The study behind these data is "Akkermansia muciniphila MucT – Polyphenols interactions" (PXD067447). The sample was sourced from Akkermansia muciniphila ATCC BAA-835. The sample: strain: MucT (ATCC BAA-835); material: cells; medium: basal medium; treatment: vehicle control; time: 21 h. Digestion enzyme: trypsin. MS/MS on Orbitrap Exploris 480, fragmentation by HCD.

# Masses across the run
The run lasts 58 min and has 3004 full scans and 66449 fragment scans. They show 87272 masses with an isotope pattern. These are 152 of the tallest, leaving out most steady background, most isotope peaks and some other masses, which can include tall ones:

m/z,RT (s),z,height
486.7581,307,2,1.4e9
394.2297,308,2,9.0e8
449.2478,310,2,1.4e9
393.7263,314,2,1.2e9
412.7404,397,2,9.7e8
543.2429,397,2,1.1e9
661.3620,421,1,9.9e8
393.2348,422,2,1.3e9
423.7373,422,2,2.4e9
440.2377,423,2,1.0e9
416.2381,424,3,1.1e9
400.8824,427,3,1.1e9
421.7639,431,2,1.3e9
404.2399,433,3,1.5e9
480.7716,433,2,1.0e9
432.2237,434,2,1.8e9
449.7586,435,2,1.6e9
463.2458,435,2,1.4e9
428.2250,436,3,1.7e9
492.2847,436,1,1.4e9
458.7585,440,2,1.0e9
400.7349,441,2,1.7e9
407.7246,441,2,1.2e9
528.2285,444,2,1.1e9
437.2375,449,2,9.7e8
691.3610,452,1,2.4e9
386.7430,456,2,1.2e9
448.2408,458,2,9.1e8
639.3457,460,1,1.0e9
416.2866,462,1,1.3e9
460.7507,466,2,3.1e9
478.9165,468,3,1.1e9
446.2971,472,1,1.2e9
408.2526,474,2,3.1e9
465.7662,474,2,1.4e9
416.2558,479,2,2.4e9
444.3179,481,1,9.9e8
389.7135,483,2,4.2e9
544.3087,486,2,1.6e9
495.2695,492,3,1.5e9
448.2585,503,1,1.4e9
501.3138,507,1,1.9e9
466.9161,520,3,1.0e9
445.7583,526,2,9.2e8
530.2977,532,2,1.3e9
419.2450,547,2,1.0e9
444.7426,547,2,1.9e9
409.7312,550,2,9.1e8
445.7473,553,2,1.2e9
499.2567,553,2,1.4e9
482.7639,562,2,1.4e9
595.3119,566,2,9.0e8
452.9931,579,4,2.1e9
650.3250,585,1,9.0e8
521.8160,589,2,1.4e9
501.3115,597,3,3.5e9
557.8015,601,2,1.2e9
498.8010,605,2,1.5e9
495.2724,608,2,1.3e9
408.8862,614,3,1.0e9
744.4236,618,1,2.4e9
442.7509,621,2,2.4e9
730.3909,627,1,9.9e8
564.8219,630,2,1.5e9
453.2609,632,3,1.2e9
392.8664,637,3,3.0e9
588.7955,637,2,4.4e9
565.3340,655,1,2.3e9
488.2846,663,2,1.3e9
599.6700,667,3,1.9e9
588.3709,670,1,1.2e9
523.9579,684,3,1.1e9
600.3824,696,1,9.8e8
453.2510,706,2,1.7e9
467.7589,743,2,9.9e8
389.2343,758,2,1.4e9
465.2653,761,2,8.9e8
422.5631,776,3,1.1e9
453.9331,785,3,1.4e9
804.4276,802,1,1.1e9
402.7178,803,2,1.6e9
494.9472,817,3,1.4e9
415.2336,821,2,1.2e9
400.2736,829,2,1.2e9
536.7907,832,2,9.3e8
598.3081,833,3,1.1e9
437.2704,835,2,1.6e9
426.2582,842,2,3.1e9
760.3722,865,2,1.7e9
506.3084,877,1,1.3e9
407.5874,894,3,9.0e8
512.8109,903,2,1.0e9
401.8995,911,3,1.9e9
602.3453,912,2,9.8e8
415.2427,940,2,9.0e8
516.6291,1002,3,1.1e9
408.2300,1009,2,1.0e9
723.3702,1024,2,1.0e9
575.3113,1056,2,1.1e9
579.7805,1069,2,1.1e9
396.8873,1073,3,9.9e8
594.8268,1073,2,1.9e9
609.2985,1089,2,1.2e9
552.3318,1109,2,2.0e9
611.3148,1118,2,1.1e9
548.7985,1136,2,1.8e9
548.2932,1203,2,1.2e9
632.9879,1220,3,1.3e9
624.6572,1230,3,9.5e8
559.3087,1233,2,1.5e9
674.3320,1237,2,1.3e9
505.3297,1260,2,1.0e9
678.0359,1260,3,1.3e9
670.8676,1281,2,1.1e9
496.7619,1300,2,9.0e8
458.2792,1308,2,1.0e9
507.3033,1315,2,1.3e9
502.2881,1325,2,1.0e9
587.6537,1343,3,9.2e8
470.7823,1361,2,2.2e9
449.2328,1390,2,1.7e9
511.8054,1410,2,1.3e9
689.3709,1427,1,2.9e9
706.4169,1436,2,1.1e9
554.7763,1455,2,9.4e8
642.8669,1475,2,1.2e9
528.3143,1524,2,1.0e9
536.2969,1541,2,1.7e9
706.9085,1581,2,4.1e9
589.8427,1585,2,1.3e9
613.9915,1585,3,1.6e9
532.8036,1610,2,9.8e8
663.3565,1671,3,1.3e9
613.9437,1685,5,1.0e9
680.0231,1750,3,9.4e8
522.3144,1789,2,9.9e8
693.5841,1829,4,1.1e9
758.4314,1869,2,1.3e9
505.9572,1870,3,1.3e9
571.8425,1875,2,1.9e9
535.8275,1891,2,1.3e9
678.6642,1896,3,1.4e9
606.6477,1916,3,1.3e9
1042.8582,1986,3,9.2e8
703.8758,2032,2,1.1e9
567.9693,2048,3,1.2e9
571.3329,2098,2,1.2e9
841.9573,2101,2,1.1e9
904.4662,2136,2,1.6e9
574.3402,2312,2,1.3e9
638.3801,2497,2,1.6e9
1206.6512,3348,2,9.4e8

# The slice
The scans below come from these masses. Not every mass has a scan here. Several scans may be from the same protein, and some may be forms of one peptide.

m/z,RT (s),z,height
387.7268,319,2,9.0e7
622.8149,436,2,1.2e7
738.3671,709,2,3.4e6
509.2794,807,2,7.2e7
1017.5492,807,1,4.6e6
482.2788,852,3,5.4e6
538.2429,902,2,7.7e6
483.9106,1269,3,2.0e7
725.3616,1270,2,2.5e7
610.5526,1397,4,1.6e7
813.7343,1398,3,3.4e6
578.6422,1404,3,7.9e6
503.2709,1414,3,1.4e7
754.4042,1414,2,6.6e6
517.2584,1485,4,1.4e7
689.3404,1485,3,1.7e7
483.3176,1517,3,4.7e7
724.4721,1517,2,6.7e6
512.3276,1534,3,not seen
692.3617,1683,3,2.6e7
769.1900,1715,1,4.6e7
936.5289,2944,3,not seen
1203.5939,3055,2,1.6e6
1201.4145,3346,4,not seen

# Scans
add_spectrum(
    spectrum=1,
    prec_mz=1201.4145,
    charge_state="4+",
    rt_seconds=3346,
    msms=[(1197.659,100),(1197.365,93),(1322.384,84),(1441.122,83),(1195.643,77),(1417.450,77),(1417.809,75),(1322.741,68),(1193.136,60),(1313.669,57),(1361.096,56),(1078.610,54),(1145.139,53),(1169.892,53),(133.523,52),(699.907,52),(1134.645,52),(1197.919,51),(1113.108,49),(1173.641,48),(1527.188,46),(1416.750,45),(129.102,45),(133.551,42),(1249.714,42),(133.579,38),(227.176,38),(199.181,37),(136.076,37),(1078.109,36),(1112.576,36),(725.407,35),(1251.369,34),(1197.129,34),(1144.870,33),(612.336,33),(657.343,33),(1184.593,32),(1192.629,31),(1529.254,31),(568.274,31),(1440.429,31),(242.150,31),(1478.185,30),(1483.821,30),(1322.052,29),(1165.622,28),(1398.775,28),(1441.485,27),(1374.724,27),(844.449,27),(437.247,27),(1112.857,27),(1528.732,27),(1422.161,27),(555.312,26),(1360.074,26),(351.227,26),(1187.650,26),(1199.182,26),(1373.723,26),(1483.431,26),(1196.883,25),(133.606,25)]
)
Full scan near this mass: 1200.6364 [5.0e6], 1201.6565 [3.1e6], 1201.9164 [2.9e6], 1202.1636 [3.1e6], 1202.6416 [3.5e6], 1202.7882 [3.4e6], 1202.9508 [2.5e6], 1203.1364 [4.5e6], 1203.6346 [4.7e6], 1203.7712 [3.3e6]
Ranked matches: not identified

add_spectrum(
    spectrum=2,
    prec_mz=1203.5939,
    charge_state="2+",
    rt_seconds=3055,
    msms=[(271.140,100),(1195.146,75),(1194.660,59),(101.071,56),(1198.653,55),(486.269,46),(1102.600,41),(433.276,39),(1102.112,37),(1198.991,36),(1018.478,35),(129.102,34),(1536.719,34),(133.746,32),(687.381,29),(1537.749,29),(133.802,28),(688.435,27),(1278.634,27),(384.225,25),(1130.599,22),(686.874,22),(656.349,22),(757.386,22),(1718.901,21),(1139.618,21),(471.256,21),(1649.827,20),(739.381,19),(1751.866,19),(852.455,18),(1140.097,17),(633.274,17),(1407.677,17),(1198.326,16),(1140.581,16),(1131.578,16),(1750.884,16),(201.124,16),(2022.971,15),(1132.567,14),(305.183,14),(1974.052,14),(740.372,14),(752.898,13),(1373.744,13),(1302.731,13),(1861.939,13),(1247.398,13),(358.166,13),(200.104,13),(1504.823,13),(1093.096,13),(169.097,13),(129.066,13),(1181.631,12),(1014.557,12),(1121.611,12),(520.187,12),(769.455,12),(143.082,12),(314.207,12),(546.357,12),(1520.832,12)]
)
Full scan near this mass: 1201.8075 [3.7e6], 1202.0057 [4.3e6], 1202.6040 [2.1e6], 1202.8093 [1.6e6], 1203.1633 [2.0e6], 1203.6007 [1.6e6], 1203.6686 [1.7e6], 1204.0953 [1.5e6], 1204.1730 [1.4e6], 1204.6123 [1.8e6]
Ranked matches:
1. AAQISGQTIEEFIRSAALEDAGE [high, 99%]
Peak identities: y(5)+ (520.187), y(6)+ +L (633.274), y(10)+ (1018.478), y(11)+ +I (1131.578), y(12)+ +F (1278.634), y(13)+ +E (1407.677), y(14)+ +E (1536.719), y(15)+ +I (1649.827), y(19)+ (2022.971), y(21)++ +QI (1132.567), b(2)+ +AA (143.082), b(3)+ +Q (271.140), b(4)+ +I (384.225), b(5)+ +S (471.256), b(8)+ +GQT (757.386), b(8)-H2O+ (739.381), b(9)-H2O+ (852.455), Imm-Q (101.071)
Probably co-isolated: RITDAVITNGFLAMVDAAIKTGK/2 at m/z 1203.17, with y(3)+ (305.183), y(4)+ (433.276), b(4)+ (486.269), y(7)+ (688.435), b(7)+ (769.455)

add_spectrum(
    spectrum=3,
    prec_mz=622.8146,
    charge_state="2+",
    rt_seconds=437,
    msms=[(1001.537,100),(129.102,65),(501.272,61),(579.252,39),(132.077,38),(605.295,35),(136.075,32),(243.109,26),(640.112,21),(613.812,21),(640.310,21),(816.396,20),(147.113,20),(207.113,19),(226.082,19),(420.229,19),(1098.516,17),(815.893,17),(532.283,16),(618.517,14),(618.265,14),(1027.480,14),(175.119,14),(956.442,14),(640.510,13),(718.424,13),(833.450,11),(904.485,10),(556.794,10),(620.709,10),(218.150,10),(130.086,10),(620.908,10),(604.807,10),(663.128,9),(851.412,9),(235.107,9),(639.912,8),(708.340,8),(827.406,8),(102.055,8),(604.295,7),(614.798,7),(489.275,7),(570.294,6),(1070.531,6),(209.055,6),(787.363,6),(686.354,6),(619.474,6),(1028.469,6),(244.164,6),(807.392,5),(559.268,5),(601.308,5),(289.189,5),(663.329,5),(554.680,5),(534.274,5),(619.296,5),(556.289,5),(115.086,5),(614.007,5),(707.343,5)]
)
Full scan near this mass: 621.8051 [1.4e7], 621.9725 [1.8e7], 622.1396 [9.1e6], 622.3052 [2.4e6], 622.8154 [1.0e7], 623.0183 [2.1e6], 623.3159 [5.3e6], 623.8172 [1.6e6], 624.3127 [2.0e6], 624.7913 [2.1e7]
Ranked matches:
1. EINRQGEEAAK [fairly high, 90%]
Peak identities: y(1)+ +K (147.113), y(2)+ +A (218.150), y(3)+ +A (289.189), y(6)+ +GEE (604.295), b(7)+ (827.406), b(8)+ +E (956.442), b(9)+ +A (1027.480), b(10)+ +A (1098.516), y(1)-H2O+ (129.102), y(1)-NH3+ (130.086), a(1)+ (102.055), p-H2O++ (613.812)

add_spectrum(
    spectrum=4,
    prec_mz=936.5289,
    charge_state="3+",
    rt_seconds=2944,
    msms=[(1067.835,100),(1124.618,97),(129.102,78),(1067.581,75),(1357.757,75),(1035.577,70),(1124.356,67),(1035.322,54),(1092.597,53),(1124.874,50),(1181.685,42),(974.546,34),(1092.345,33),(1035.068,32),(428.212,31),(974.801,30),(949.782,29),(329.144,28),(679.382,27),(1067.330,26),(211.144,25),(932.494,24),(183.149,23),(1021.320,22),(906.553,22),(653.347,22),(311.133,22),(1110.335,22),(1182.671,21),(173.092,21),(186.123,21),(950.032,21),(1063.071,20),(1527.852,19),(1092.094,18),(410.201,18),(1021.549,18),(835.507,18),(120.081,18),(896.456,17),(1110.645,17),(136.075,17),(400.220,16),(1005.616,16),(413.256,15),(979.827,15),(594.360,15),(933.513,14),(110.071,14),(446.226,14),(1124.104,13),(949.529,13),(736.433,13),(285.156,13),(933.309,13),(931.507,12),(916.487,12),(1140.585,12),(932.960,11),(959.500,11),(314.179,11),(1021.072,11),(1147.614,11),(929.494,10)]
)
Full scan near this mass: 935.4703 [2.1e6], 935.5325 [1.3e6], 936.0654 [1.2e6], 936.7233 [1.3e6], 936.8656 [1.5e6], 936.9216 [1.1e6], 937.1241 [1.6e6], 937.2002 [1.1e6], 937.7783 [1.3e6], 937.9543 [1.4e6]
Ranked matches:
1. TASSVPILNGVAAVAVPLSEDDLKLISK [low, 60%]
Peak identities: y(10)+ (1147.614), y(12)+ +PL (1357.757), y(12)++ (679.382), y(14)+ +AV (1527.852), y(23)++ (1181.685), b(2)+ +TA (173.092), b(5)+ +SSV (446.226), y(1)-H2O+ (129.102), b(4)-H2O+ (329.144), b(5)-H2O+ (428.212), b(12)-H2O+ (1092.597)

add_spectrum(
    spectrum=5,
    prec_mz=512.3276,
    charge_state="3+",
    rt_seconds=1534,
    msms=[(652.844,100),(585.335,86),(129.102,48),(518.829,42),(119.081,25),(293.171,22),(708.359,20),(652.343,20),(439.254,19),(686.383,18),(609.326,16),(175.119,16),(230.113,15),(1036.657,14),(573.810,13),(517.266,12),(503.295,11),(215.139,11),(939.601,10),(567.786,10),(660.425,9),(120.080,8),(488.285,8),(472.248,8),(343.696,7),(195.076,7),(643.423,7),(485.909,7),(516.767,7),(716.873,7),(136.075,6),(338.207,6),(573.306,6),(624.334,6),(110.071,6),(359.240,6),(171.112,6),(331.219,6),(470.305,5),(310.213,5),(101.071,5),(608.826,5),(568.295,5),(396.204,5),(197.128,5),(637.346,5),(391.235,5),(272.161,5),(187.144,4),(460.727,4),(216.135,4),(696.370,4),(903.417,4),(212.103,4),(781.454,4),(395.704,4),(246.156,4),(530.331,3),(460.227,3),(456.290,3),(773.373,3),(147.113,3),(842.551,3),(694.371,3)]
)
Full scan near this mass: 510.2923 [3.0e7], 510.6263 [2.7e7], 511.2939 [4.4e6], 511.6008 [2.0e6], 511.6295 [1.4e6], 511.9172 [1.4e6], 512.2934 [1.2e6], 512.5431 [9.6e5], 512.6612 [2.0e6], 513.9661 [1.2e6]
Ranked matches:
1. SKGIIPPAKLELIR [high, 99%]
Peak identities: y(1)+ +R (175.119), y(4)+ +ELI (530.331), y(5)+ +L (643.423), y(7)+ +AK (842.551), y(8)+ +P (939.601), y(8)++ (470.305), y(9)+ +P (1036.657), y(9)++ (518.829), y(12)++ +GII (660.425), b(2)+ +SK (216.135)

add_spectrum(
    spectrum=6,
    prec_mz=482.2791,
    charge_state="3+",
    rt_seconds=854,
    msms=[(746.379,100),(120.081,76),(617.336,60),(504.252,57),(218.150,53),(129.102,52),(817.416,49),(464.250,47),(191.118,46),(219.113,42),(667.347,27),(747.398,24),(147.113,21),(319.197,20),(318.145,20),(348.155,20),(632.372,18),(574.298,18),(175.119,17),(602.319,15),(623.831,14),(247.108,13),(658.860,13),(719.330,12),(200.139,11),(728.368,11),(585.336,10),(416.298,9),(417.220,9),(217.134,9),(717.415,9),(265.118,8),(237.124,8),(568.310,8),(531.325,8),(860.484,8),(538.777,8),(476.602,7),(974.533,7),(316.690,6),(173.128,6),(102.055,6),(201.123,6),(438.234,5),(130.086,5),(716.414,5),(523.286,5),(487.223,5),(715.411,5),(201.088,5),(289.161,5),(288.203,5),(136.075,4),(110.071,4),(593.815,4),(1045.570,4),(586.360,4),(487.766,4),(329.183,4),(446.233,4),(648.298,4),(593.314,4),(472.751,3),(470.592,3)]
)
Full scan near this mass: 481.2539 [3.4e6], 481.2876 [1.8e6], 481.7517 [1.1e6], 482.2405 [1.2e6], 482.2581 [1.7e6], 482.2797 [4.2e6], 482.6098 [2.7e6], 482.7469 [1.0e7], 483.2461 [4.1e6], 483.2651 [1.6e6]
Ranked matches:
1. KLGTANLDTDKIR [fairly high, 90%]
Peak identities: y(1)+ +R (175.119), y(2)+ +I (288.203), y(3)+ +K (416.298), y(4)+ +D (531.325), y(5)+ +T (632.372), y(5)++ (316.690), y(6)+ +D (747.398), y(7)+ +L (860.484), y(8)+ +N (974.533), y(8)++ (487.766), y(9)+ +A (1045.570), y(9)++ (523.286), y(11)++ +GT (602.319), y(12)++ +L (658.860), b(6)+ (585.336), y(3)-NH3++ (200.139), y(11)-H2O++ (593.314), b(6)-NH3+ (568.310), p-NH3+++ (476.602), y(11)-H2O++ 13C (593.815)
Probably co-isolated: FAELSQNR/2 at m/z 482.75, with b(2)+ (219.113), y(2)+ (289.161), b(3)+ (348.155), y(3)+ (417.220), y(4)+ (504.252), y(5)+ (617.336), y(6)+ (746.379), y(7)+ (817.416)

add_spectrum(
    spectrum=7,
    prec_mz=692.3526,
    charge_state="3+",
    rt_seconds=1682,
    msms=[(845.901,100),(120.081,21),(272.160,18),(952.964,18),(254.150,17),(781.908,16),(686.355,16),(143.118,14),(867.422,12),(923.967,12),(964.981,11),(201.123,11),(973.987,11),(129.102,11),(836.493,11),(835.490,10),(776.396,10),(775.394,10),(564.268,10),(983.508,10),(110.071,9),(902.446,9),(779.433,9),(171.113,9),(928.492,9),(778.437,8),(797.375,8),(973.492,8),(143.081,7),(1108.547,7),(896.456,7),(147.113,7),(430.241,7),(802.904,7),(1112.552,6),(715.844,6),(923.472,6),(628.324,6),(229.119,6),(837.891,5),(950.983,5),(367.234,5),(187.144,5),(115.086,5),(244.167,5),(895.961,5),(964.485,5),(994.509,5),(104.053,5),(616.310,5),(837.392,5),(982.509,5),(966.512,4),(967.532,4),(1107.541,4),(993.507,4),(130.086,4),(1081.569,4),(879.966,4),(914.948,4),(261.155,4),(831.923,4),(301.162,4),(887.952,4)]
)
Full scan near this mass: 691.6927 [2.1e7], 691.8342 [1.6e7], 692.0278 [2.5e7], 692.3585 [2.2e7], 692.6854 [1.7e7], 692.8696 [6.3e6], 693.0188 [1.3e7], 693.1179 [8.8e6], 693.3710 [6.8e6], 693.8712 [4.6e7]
Ranked matches:
1. GITLPYAQRENSWEAPSR [fairly high, 90%]
Peak identities: y(4)+ (430.241), y(12)++ (715.844), y(13)++ +Y (797.375), y(14)++ +P (845.901), y(15)++ +L (902.446), y(16)++ +T (952.964), b(2)+ +GI (171.113), b(3)+ +T (272.160), y(14)-NH3++ (837.392), b(3)-H2O+ (254.150), b(4)-H2O+ (367.234), a(2)+ (143.118), a(3)+ (244.167), p-H2O+++ (686.355), y(14)-NH3++ 13C (837.891)
Probably co-isolated: GSRPMVFFANMGPLRQHK/3 at m/z 691.69, with y(1)+ (147.113), b(3)+ (301.162), b(6)+ (628.324), b(7)+ (775.394), y(7)+ (835.490), b(10)+ (1107.541)

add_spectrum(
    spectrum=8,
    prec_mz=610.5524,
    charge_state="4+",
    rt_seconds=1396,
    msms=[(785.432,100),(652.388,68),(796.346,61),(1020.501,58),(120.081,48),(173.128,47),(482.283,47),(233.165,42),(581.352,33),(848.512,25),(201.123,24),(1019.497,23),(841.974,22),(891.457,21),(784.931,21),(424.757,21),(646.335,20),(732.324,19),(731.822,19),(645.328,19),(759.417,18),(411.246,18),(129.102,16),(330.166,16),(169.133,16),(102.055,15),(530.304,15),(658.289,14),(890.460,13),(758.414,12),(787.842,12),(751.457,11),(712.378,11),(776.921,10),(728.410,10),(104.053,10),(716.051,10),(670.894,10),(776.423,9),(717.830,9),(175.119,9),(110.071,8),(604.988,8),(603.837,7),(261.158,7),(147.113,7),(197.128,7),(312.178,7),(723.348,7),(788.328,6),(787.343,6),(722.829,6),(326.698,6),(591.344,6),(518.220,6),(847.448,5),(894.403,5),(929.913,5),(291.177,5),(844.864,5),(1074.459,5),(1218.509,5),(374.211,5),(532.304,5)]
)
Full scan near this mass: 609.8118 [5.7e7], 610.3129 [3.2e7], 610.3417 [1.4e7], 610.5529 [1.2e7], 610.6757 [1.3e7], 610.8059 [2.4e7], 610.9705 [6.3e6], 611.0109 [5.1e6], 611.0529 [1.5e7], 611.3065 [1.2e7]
Ranked matches:
1. MNKAFEEHSPSGFEPVAVAVHR [high, 99%]
Peak identities: y(1)+ +R (175.119), y(2)+ +H (312.178), y(3)+ +V (411.246), y(4)+ +A (482.283), y(5)+ +V (581.352), y(5)++ (291.177), y(6)+ +A (652.388), y(6)++ (326.698), y(7)+ +V (751.457), y(8)+ +P (848.512), y(8)++ (424.757), b(9)+ (1074.459), b(12)++ +PSG (658.289), b(13)++ +F (731.822), b(14)++ +E (796.346), b(15)++ +P (844.864), b(16)++ +V (894.403), b(17)++ +A (929.913), b(14)-H2O++ (787.343), int PSGFE (518.220), Imm-E (102.055), Imm-M (104.053), Imm-H (110.071), Imm-F (120.081), b(13)++ 13C (732.324), b(14)-H2O++ 13C (787.842)
Probably co-isolated: TVEMLDGVQAR/2 at m/z 609.81, with b(2)+ (201.123), b(3)+ (330.166), y(3)+ (374.211), y(5)+ (530.304), y(6)+ (645.328), y(7)+ (758.414)

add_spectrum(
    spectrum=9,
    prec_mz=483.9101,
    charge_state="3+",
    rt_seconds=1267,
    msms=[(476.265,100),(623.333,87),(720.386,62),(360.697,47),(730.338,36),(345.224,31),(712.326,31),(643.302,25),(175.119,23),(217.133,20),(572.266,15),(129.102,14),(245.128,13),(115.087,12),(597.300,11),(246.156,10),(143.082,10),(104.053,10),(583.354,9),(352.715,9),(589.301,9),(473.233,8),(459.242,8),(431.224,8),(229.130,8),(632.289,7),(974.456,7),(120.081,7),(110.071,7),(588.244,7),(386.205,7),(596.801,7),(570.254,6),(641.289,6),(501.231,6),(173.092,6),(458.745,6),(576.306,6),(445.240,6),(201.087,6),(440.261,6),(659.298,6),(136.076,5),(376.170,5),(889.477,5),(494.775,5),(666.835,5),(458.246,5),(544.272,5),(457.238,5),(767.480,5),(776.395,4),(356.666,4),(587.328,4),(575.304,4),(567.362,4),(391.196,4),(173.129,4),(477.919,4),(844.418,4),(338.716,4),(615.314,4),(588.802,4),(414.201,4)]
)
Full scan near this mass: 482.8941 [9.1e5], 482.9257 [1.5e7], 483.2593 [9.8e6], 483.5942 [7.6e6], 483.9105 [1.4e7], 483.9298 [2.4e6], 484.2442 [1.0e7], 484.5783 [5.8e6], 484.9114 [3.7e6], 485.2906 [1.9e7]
Ranked matches:
1. AADKADASPFMVAR [high, 99%]
Peak identities: y(1)+ +R (175.119), y(2)+ +A (246.156), y(3)+ +V (345.224), y(4)+ +M (476.265), y(5)+ +F (623.333), y(6)+ +P (720.386), y(6)++ (360.697), b(2)+ +AA (143.082), b(4)+ +DK (386.205), b(5)+ +A (457.238), b(6)+ +D (572.266), b(7)+ +A (643.302), b(8)+ +S (730.338), b(9)++ +P (414.201), b(10)+ +F (974.456), y(2)-NH3+ (229.130), y(4)-NH3+ (459.242), b(8)-H2O+ (712.326), b(8)-H2O++ (356.666), a(2)+ (115.087), a(6)+ (544.272), a(7)+ (615.314), int PF-CO (217.133), int PF (245.128), int PFM (376.170), Imm-M (104.053), Imm-F (120.081)

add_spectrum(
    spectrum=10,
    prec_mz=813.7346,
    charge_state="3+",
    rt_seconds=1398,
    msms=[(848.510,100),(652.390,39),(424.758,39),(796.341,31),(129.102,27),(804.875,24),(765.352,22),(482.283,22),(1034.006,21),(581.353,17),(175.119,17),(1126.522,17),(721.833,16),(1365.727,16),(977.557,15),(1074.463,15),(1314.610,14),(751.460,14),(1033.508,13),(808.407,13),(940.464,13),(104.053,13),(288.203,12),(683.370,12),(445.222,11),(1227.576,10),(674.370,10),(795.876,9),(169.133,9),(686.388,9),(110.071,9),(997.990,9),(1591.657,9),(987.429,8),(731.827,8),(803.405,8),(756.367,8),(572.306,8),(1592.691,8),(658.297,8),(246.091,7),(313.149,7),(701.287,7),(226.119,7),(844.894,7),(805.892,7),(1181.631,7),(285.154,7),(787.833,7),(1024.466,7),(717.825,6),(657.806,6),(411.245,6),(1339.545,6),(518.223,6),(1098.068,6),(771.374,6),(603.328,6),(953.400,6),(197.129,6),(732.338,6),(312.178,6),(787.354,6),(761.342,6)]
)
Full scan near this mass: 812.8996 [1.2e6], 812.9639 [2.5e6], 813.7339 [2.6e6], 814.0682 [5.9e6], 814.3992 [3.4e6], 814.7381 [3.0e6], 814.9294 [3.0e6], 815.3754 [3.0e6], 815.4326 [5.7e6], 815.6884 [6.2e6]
Same neutral mass as scan 8, in a different charge state and at about the same time. The peaks in common include scan 8's y(2)+, y(3)+, y(4)+, y(5)+, y(6)+, y(7)+, y(8)+ and y(8)++.
Ranked matches:
1. MNKAFEEHSPSGFEPVAVAVHR [high, 99%]
Peak identities: y(1)+ +R (175.119), y(2)+ +H (312.178), y(3)+ +V (411.245), y(4)+ +A (482.283), y(5)+ +V (581.353), y(6)+ +A (652.390), y(7)+ +V (751.460), y(8)+ +P (848.510), y(8)++ (424.758), y(9)+ +E (977.557), y(11)+ +GF (1181.631), y(13)+ +PS (1365.727), y(13)++ (683.370), y(18)++ (997.990), y(19)++ +A (1033.508), b(2)+ +MN (246.091), b(4)+ +KA (445.222), b(8)+ (987.429), b(9)+ +S (1074.463), b(12)++ +PSG (658.297), b(13)++ +F (731.827), b(14)++ +E (796.341), y(13)-H2O++ (674.370), b(14)-NH3++ (787.833), int PV-CO (169.133), int PV (197.129), int PSGFE (518.223), Imm-M (104.053), Imm-H (110.071), y(19)++ 13C (1034.006)

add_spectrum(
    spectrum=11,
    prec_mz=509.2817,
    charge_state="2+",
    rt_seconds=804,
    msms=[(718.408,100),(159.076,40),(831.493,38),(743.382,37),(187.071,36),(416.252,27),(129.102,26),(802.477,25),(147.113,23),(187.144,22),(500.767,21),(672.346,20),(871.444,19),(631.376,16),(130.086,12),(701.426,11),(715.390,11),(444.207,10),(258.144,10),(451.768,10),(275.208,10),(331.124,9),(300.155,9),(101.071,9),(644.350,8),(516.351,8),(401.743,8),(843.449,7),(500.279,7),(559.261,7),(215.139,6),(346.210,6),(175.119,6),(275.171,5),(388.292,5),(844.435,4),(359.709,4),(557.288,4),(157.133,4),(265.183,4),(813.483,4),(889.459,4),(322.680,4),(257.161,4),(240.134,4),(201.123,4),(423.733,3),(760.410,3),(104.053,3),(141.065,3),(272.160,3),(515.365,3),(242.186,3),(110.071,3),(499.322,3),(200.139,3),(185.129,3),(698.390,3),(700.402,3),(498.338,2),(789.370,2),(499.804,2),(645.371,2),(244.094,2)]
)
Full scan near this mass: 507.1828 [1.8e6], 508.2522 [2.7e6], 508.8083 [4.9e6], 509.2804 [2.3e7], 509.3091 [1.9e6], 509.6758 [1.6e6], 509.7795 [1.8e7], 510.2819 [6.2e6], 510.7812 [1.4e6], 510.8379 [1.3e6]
Ranked matches:
1. SREWLAQK [fairly high, 90%]
Peak identities: y(1)+ +K (147.113), y(2)+ +Q (275.171), y(3)+ +A (346.210), y(5)+ +WL (645.371), b(4)+ (559.261), b(5)+ +L (672.346), b(6)+ +A (743.382), b(7)+ +Q (871.444), y(1)-H2O+ (129.102), y(1)-NH3+ (130.086), y(2)-H2O+ (257.161), y(2)-NH3+ (258.144), a(5)+ (644.350), a(6)+ (715.390), a(7)+ (843.449), p-NH3++ (500.767), Imm-Q (101.071)

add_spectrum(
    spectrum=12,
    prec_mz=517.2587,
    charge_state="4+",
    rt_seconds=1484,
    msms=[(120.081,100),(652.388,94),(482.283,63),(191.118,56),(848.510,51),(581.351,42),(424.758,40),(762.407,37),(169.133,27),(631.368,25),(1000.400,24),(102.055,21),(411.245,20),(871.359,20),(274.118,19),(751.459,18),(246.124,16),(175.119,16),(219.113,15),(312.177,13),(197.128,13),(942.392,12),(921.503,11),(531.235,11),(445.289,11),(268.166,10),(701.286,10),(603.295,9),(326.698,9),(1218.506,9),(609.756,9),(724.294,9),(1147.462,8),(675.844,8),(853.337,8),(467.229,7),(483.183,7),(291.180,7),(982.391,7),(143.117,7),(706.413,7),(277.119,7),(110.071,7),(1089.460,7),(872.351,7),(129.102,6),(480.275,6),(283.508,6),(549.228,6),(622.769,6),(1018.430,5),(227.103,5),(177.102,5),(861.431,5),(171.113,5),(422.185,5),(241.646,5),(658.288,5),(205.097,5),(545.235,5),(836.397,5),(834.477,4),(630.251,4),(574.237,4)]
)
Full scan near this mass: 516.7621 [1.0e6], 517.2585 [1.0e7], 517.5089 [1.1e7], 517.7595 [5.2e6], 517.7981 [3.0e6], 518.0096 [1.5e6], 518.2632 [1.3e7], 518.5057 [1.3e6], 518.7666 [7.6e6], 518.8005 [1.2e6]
Relative to scan 8, this peptide measures about 373.17 Da lighter. Shared peaks include that scan's y(4)+, y(5)+, y(5)++, y(6)+, y(6)++, y(7)+, y(8)+ and y(8)++. Shifted by that mass, divided by the ion's charge: scan 8's b(9)+ to 701.286 (b(6)+ here), b(13)++ to 545.235 (b(10)++ here), b(14)++ to 609.756 (b(11)++ here), b(15)++ to 658.288 (b(12)++ here).
Ranked matches:
1. AFEEHSPSGFEPVAVAVHR [high, 99%]
Peak identities: y(1)+ +R (175.119), y(2)+ +H (312.177), y(3)+ +V (411.245), y(4)+ +A (482.283), y(4)++ (241.646), y(5)+ +V (581.351), y(5)++ (291.180), y(6)+ +A (652.388), y(6)++ (326.698), y(7)+ +V (751.459), y(8)+ +P (848.510), y(8)++ (424.758), y(8)+++ (283.508), b(2)+ +AF (219.113), b(6)+ (701.286), b(9)+ +PSG (942.392), b(10)+ +F (1089.460), b(10)++ (545.235), b(11)+ +E (1218.506), b(11)++ (609.756), b(12)++ +P (658.288), y(9)-H2O++ (480.275), a(2)+ (191.118), int VA-CO (143.117), int PV-CO (169.133), int VA (171.113), int GF-CO (177.102), int PV (197.128), int GF (205.097), int EP (227.103), int PVA (268.166), int FE (277.119), int EEHS (483.183), Imm-E (102.055), Imm-H (110.071), Imm-F (120.081)

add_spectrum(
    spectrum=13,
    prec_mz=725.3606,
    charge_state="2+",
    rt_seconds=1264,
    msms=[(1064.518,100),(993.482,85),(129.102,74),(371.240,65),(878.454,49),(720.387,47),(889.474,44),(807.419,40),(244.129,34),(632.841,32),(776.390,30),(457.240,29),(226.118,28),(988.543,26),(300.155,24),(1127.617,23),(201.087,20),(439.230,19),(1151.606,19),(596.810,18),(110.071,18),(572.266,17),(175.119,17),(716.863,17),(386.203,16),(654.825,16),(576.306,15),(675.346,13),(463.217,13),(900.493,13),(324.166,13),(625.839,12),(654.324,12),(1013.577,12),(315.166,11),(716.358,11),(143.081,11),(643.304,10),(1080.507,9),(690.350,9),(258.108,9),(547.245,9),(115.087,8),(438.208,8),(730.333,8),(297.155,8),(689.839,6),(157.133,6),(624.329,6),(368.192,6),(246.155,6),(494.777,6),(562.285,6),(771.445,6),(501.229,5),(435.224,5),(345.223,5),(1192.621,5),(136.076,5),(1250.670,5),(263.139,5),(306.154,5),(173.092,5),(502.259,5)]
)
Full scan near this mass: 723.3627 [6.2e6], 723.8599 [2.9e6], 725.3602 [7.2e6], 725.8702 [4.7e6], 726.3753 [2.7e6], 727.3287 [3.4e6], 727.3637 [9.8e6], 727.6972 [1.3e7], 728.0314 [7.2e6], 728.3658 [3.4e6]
Same neutral mass as scan 9, in a different charge state and at about the same time. The peaks in common include that scan's b(5)+, b(6)+, b(7)+, b(8)+, y(1)+, y(2)+, y(3)+ and y(6)+.
Ranked matches:
1. AADKADASPFMVAR [high, 99%]
Peak identities: y(1)+ +R (175.119), y(2)+ +A (246.155), y(3)+ +V (345.223), y(6)+ +PFM (720.387), y(7)+ +S (807.419), y(8)+ +A (878.454), y(9)+ +D (993.482), y(10)+ +A (1064.518), y(11)+ +K (1192.621), y(11)++ (596.810), y(12)++ +D (654.324), y(13)++ +A (689.839), b(2)+ +AA (143.081), b(3)+ +D (258.108), b(4)+ +K (386.203), b(5)+ +A (457.240), b(6)+ +D (572.266), b(7)+ +A (643.304), b(8)+ +S (730.333), b(4)-H2O+ (368.192), b(5)-H2O+ (439.230), a(2)+ (115.087), p-H2O++ (716.358), int DK (244.129), int ADK (315.166), y(12)++ 13C (654.825), p-H2O++ 13C (716.863)
Probably co-isolated: AEVYVLTKEEGGR/2 at m/z 725.88, with b(2)+ (201.087), b(3)+ (300.155), b(4)+ (463.217), y(5)+ (547.245), b(5)+ (562.285), y(6)+ (675.346), y(7)+ (776.390), y(8)+ (889.474), y(9)+ (988.543), y(10)+ (1151.606), y(11)+ (1250.670)

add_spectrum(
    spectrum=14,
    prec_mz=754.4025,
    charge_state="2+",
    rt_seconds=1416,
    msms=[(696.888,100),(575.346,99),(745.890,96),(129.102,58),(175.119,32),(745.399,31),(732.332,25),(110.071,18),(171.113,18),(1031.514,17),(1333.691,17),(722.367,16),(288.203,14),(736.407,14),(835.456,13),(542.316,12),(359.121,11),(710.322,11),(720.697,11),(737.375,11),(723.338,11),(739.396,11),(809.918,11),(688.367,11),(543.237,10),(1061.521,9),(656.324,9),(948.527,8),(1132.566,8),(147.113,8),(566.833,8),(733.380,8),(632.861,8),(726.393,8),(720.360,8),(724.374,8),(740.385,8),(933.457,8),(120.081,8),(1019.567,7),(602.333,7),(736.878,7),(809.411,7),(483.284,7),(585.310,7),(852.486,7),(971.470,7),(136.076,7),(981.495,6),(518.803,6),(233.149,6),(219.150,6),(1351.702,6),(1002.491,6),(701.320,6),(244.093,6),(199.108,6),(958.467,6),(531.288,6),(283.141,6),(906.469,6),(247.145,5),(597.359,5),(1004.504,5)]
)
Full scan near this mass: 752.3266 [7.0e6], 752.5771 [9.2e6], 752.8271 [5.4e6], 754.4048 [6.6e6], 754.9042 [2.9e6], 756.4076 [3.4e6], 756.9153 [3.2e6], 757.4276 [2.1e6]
Ranked matches:
1. DAGDLALLHAARER [high, 99%]
Peak identities: y(1)+ +R (175.119), y(5)+ (602.333), y(6)+ +H (739.396), y(7)+ +L (852.486), y(8)++ +L (483.284), y(9)++ +A (518.803), y(10)++ +L (575.346), y(11)++ +D (632.861), y(13)++ +AG (696.888), b(3)+ +DAG (244.093), b(4)+ +D (359.121), b(6)+ +LA (543.237), b(7)+ +L (656.324), b(9)+ +LH (906.469), b(13)+ (1333.691), y(5)-NH3+ (585.310), y(6)-NH3+ (722.367), y(7)-NH3+ (835.456), y(8)-NH3+ (948.527), y(9)-NH3+ (1019.567), y(10)-NH3++ (566.833), y(13)-NH3++ (688.367), p-H2O++ (745.399), p-NH3++ (745.890), Imm-H (110.071)

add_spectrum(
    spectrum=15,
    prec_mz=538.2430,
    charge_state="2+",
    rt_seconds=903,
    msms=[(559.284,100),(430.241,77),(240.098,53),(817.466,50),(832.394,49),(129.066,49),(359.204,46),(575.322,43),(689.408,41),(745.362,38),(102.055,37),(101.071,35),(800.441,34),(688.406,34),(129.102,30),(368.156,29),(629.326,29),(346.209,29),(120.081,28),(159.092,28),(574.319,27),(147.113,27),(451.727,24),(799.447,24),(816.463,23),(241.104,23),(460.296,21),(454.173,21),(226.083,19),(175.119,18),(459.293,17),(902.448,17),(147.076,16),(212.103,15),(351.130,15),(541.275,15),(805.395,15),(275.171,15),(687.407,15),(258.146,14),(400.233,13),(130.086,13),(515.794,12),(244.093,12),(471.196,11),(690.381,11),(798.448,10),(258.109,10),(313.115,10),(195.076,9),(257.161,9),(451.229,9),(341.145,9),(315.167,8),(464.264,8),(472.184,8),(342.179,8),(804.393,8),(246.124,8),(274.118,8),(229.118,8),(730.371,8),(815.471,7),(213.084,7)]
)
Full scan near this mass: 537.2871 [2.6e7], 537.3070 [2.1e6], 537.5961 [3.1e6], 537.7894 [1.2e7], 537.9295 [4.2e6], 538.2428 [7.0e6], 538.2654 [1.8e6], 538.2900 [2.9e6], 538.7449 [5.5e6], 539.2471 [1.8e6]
Ranked matches:
1. ENSWEAPSR [high, 99%]
Peak identities: y(1)+ +R (175.119), y(3)+ +PS (359.204), y(4)+ +A (430.241), y(5)+ +E (559.284), y(6)+ +W (745.362), y(7)+ +S (832.394), b(2)+ +EN (244.093), y(3)-NH3+ (342.179), y(5)-H2O+ (541.275), b(2)-H2O+ (226.083), b(3)-H2O+ (313.115), a(1)+ (102.055), Imm-W (159.092)
Probably co-isolated: EQQLDLAQK/2 at m/z 536.79, with y(1)+ (147.113), b(2)+ (258.109), y(2)+ (275.171), y(3)+ (346.209), y(4)+ (459.293), y(5)+ (574.319), y(6)+ (687.407)

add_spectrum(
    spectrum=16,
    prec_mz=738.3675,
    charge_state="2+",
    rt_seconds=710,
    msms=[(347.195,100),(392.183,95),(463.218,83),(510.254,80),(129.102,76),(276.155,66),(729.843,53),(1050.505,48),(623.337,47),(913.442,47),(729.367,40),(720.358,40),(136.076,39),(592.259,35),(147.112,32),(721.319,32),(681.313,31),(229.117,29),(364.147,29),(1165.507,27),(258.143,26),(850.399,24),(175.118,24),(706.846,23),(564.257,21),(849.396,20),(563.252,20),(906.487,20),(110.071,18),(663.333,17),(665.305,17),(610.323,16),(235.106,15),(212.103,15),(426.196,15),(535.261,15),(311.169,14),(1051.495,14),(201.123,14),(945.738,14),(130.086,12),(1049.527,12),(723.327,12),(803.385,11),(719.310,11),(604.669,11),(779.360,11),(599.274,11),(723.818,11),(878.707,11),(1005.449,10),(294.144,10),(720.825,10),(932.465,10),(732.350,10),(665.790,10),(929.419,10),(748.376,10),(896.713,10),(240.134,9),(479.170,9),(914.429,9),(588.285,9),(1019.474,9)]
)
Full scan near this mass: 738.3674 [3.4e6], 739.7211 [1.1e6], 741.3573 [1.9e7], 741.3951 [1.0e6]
Ranked matches: none found

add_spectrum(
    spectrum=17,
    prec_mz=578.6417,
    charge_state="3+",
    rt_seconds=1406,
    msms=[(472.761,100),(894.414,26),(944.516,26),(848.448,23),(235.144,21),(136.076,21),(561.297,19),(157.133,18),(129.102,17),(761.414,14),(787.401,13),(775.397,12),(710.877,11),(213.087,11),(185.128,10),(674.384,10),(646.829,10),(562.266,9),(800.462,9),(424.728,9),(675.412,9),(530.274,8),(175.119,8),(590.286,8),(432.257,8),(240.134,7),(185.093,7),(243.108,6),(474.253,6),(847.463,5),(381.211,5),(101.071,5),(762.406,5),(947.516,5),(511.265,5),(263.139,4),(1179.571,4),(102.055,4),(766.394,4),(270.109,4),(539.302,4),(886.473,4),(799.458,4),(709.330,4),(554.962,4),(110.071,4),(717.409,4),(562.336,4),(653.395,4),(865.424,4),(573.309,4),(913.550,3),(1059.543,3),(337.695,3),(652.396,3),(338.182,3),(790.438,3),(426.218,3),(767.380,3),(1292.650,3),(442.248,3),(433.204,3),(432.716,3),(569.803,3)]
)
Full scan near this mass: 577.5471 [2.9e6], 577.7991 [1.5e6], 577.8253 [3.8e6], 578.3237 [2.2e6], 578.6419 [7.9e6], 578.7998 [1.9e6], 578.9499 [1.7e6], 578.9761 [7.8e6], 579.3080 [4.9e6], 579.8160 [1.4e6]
Ranked matches:
1. ALEKLCEVSSLEKER [high, 99%]
Peak identities: y(1)+ +R (175.119), y(3)+ +KE (432.257), y(4)+ +E (561.297), y(5)+ +L (674.384), y(5)++ (337.695), y(6)+ +S (761.414), y(6)++ (381.211), y(7)+ +S (848.448), y(7)++ (424.728), y(8)+ +V (947.516), y(10)+ +CE (1179.571), y(10)++ (590.286), y(11)+ +L (1292.650), y(11)++ (646.829), y(12)++ +K (710.877), y(12)+++ (474.253), y(13)++ +E (775.397), y(14)+++ +L (554.962), b(2)+ +AL (185.128), b(7)+ (787.401), b(8)+ +V (886.473), y(9)-NH3++ (530.274), y(13)-H2O++ (766.394), a(2)+ (157.133), Imm-E (102.055)

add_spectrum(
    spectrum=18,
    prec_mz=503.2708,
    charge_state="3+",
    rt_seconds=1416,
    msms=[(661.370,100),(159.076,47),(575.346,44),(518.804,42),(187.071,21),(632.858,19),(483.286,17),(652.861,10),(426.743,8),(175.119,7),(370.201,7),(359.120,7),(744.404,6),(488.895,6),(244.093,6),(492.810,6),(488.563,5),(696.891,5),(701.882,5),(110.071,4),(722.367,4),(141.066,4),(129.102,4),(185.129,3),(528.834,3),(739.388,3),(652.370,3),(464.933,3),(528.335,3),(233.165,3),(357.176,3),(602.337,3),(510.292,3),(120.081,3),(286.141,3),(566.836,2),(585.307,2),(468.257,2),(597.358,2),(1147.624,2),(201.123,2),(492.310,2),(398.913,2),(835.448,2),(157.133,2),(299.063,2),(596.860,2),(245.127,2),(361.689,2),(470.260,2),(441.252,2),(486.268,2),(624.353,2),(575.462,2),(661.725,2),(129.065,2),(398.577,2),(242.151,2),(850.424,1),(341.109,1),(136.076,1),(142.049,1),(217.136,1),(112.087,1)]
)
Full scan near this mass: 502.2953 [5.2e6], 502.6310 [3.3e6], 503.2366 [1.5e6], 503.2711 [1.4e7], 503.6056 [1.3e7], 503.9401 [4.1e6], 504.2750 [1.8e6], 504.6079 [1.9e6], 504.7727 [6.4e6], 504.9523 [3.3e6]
Same neutral mass as scan 14, at another charge and at about the same time. The peaks in common include scan 14's y(1)+, y(5)+, y(6)+, y(8)++, y(9)++, y(10)++, y(11)++ and y(13)++.
Ranked matches:
1. DAGDLALLHAARER [high, 99%]
Peak identities: y(1)+ +R (175.119), y(5)+ (602.337), y(6)+ +H (739.388), y(6)++ (370.201), y(7)++ +L (426.743), y(8)++ +L (483.286), y(9)++ +A (518.804), y(10)++ +L (575.346), y(11)++ +D (632.858), y(12)++ +G (661.370), y(12)+++ (441.252), y(13)++ +A (696.891), b(2)+ +DA (187.071), b(3)+ +G (244.093), b(4)+ +D (359.120), y(5)-NH3+ (585.307), y(6)-NH3+ (722.367), y(6)-NH3++ (361.689), y(7)-NH3+ (835.448), y(9)-NH3++ (510.292), y(10)-NH3++ (566.836), y(12)-H2O++ (652.370), y(12)-NH3++ (652.861), b(4)-H2O+ (341.109), a(2)+ (159.076), int AG (129.065), int LA-CO (157.133), int LA (185.129), int GDL (286.141), int AGDL (357.176), Imm-H (110.071), Imm-R-NH3 (112.087)

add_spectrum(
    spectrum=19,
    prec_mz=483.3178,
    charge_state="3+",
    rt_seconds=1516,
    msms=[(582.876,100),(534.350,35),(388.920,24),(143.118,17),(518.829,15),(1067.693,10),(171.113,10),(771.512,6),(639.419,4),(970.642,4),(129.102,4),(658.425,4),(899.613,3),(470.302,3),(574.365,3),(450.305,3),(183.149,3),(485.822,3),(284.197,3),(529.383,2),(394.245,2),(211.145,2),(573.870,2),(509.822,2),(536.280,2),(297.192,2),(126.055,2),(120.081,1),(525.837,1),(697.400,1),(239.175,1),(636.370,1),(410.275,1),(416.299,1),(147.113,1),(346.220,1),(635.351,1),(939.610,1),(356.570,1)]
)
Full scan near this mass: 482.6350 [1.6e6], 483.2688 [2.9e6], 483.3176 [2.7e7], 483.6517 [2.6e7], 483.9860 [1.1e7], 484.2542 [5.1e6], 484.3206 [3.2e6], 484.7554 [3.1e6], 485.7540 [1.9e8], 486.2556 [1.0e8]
Ranked matches:
1. GIIPPAKLELIRK [high, 99%]
Peak identities: y(1)+ +K (147.113), y(3)+ +IR (416.299), y(4)+ +L (529.383), y(5)+ +E (658.425), y(6)+ +L (771.512), y(7)++ +K (450.305), y(8)+ +A (970.642), y(8)++ (485.822), y(9)+ +P (1067.693), y(9)++ (534.350), y(10)++ +P (582.876), y(10)+++ (388.920), y(11)++ +I (639.419), b(2)+ +GI (171.113), b(3)+ +I (284.197), y(1)-H2O+ (129.102), y(9)-NH3++ (525.837), y(10)-H2O++ (573.870), y(10)-NH3++ (574.365), a(2)+ (143.118), int IP-CO (183.149), int IP (211.145), int PAK (297.192), int PPAK (394.245), int PAKL (410.275), int PPAKLE (636.370)

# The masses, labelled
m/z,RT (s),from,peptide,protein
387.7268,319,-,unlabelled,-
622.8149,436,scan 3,EINRQGEEAAK,Uncharacterized protein (B2UKR9)
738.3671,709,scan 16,unlabelled,-
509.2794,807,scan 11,SREWLAQK,Uncharacterized protein (B2UKR9)
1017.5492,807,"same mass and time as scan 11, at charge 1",SREWLAQK,Uncharacterized protein (B2UKR9)
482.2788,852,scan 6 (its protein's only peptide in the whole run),KLGTANLDTDKIR,Transglutaminase-like domain-containing protein (B2URL6) (rests on one peptide)
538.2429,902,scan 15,ENSWEAPSR,Cytochrome B561 (B2UPR1)
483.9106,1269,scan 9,AADKADASPFMVAR,Cytochrome B561 (B2UPR1)
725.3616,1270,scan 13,AADKADASPFMVAR,Cytochrome B561 (B2UPR1)
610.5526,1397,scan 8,MNKAFEEHSPSGFEPVAVAVHR,Cytochrome B561 (B2UPR1)
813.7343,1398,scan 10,MNKAFEEHSPSGFEPVAVAVHR,Cytochrome B561 (B2UPR1)
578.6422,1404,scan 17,ALEKLCEVSSLEKER,Cytochrome B561 (B2UPR1)
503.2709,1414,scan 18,DAGDLALLHAARER,Cytochrome B561 (B2UPR1)
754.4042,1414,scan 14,DAGDLALLHAARER,Cytochrome B561 (B2UPR1)
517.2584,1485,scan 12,AFEEHSPSGFEPVAVAVHR,Cytochrome B561 (B2UPR1)
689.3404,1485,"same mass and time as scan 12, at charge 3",AFEEHSPSGFEPVAVAVHR,Cytochrome B561 (B2UPR1)
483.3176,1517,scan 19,GIIPPAKLELIRK,Uncharacterized protein (B2UKR9)
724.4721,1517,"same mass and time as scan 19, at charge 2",GIIPPAKLELIRK,Uncharacterized protein (B2UKR9)
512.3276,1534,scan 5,SKGIIPPAKLELIR,Uncharacterized protein (B2UKR9)
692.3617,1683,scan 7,GITLPYAQRENSWEAPSR,Cytochrome B561 (B2UPR1)
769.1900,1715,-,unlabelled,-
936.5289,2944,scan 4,TASSVPILNGVAAVAVPLSEDDLKLISK (uncertain),"Uncharacterized protein (B2UKR9), if the peptide is right"
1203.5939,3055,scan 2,AAQISGQTIEEFIRSAALEDAGE,Uncharacterized protein (B2UKR9)
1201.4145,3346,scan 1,unlabelled,-

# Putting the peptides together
- Scans 2, 3, 5, 11 and 19: 5 peptides of Uncharacterized protein (Amuc_1368, B2UKR9). These scans cover residues 18-25, 39-64 and 93-115 of its 115 residues. Scan 4 may belong here too.
- Scans 7, 8, 9, 10, 12, 13, 14, 15, 17 and 18: 7 peptides of Cytochrome B561 (Amuc_2130, B2UPR1). These scans cover residues 43-74, 85-98 and 103-139 of its 390 residues.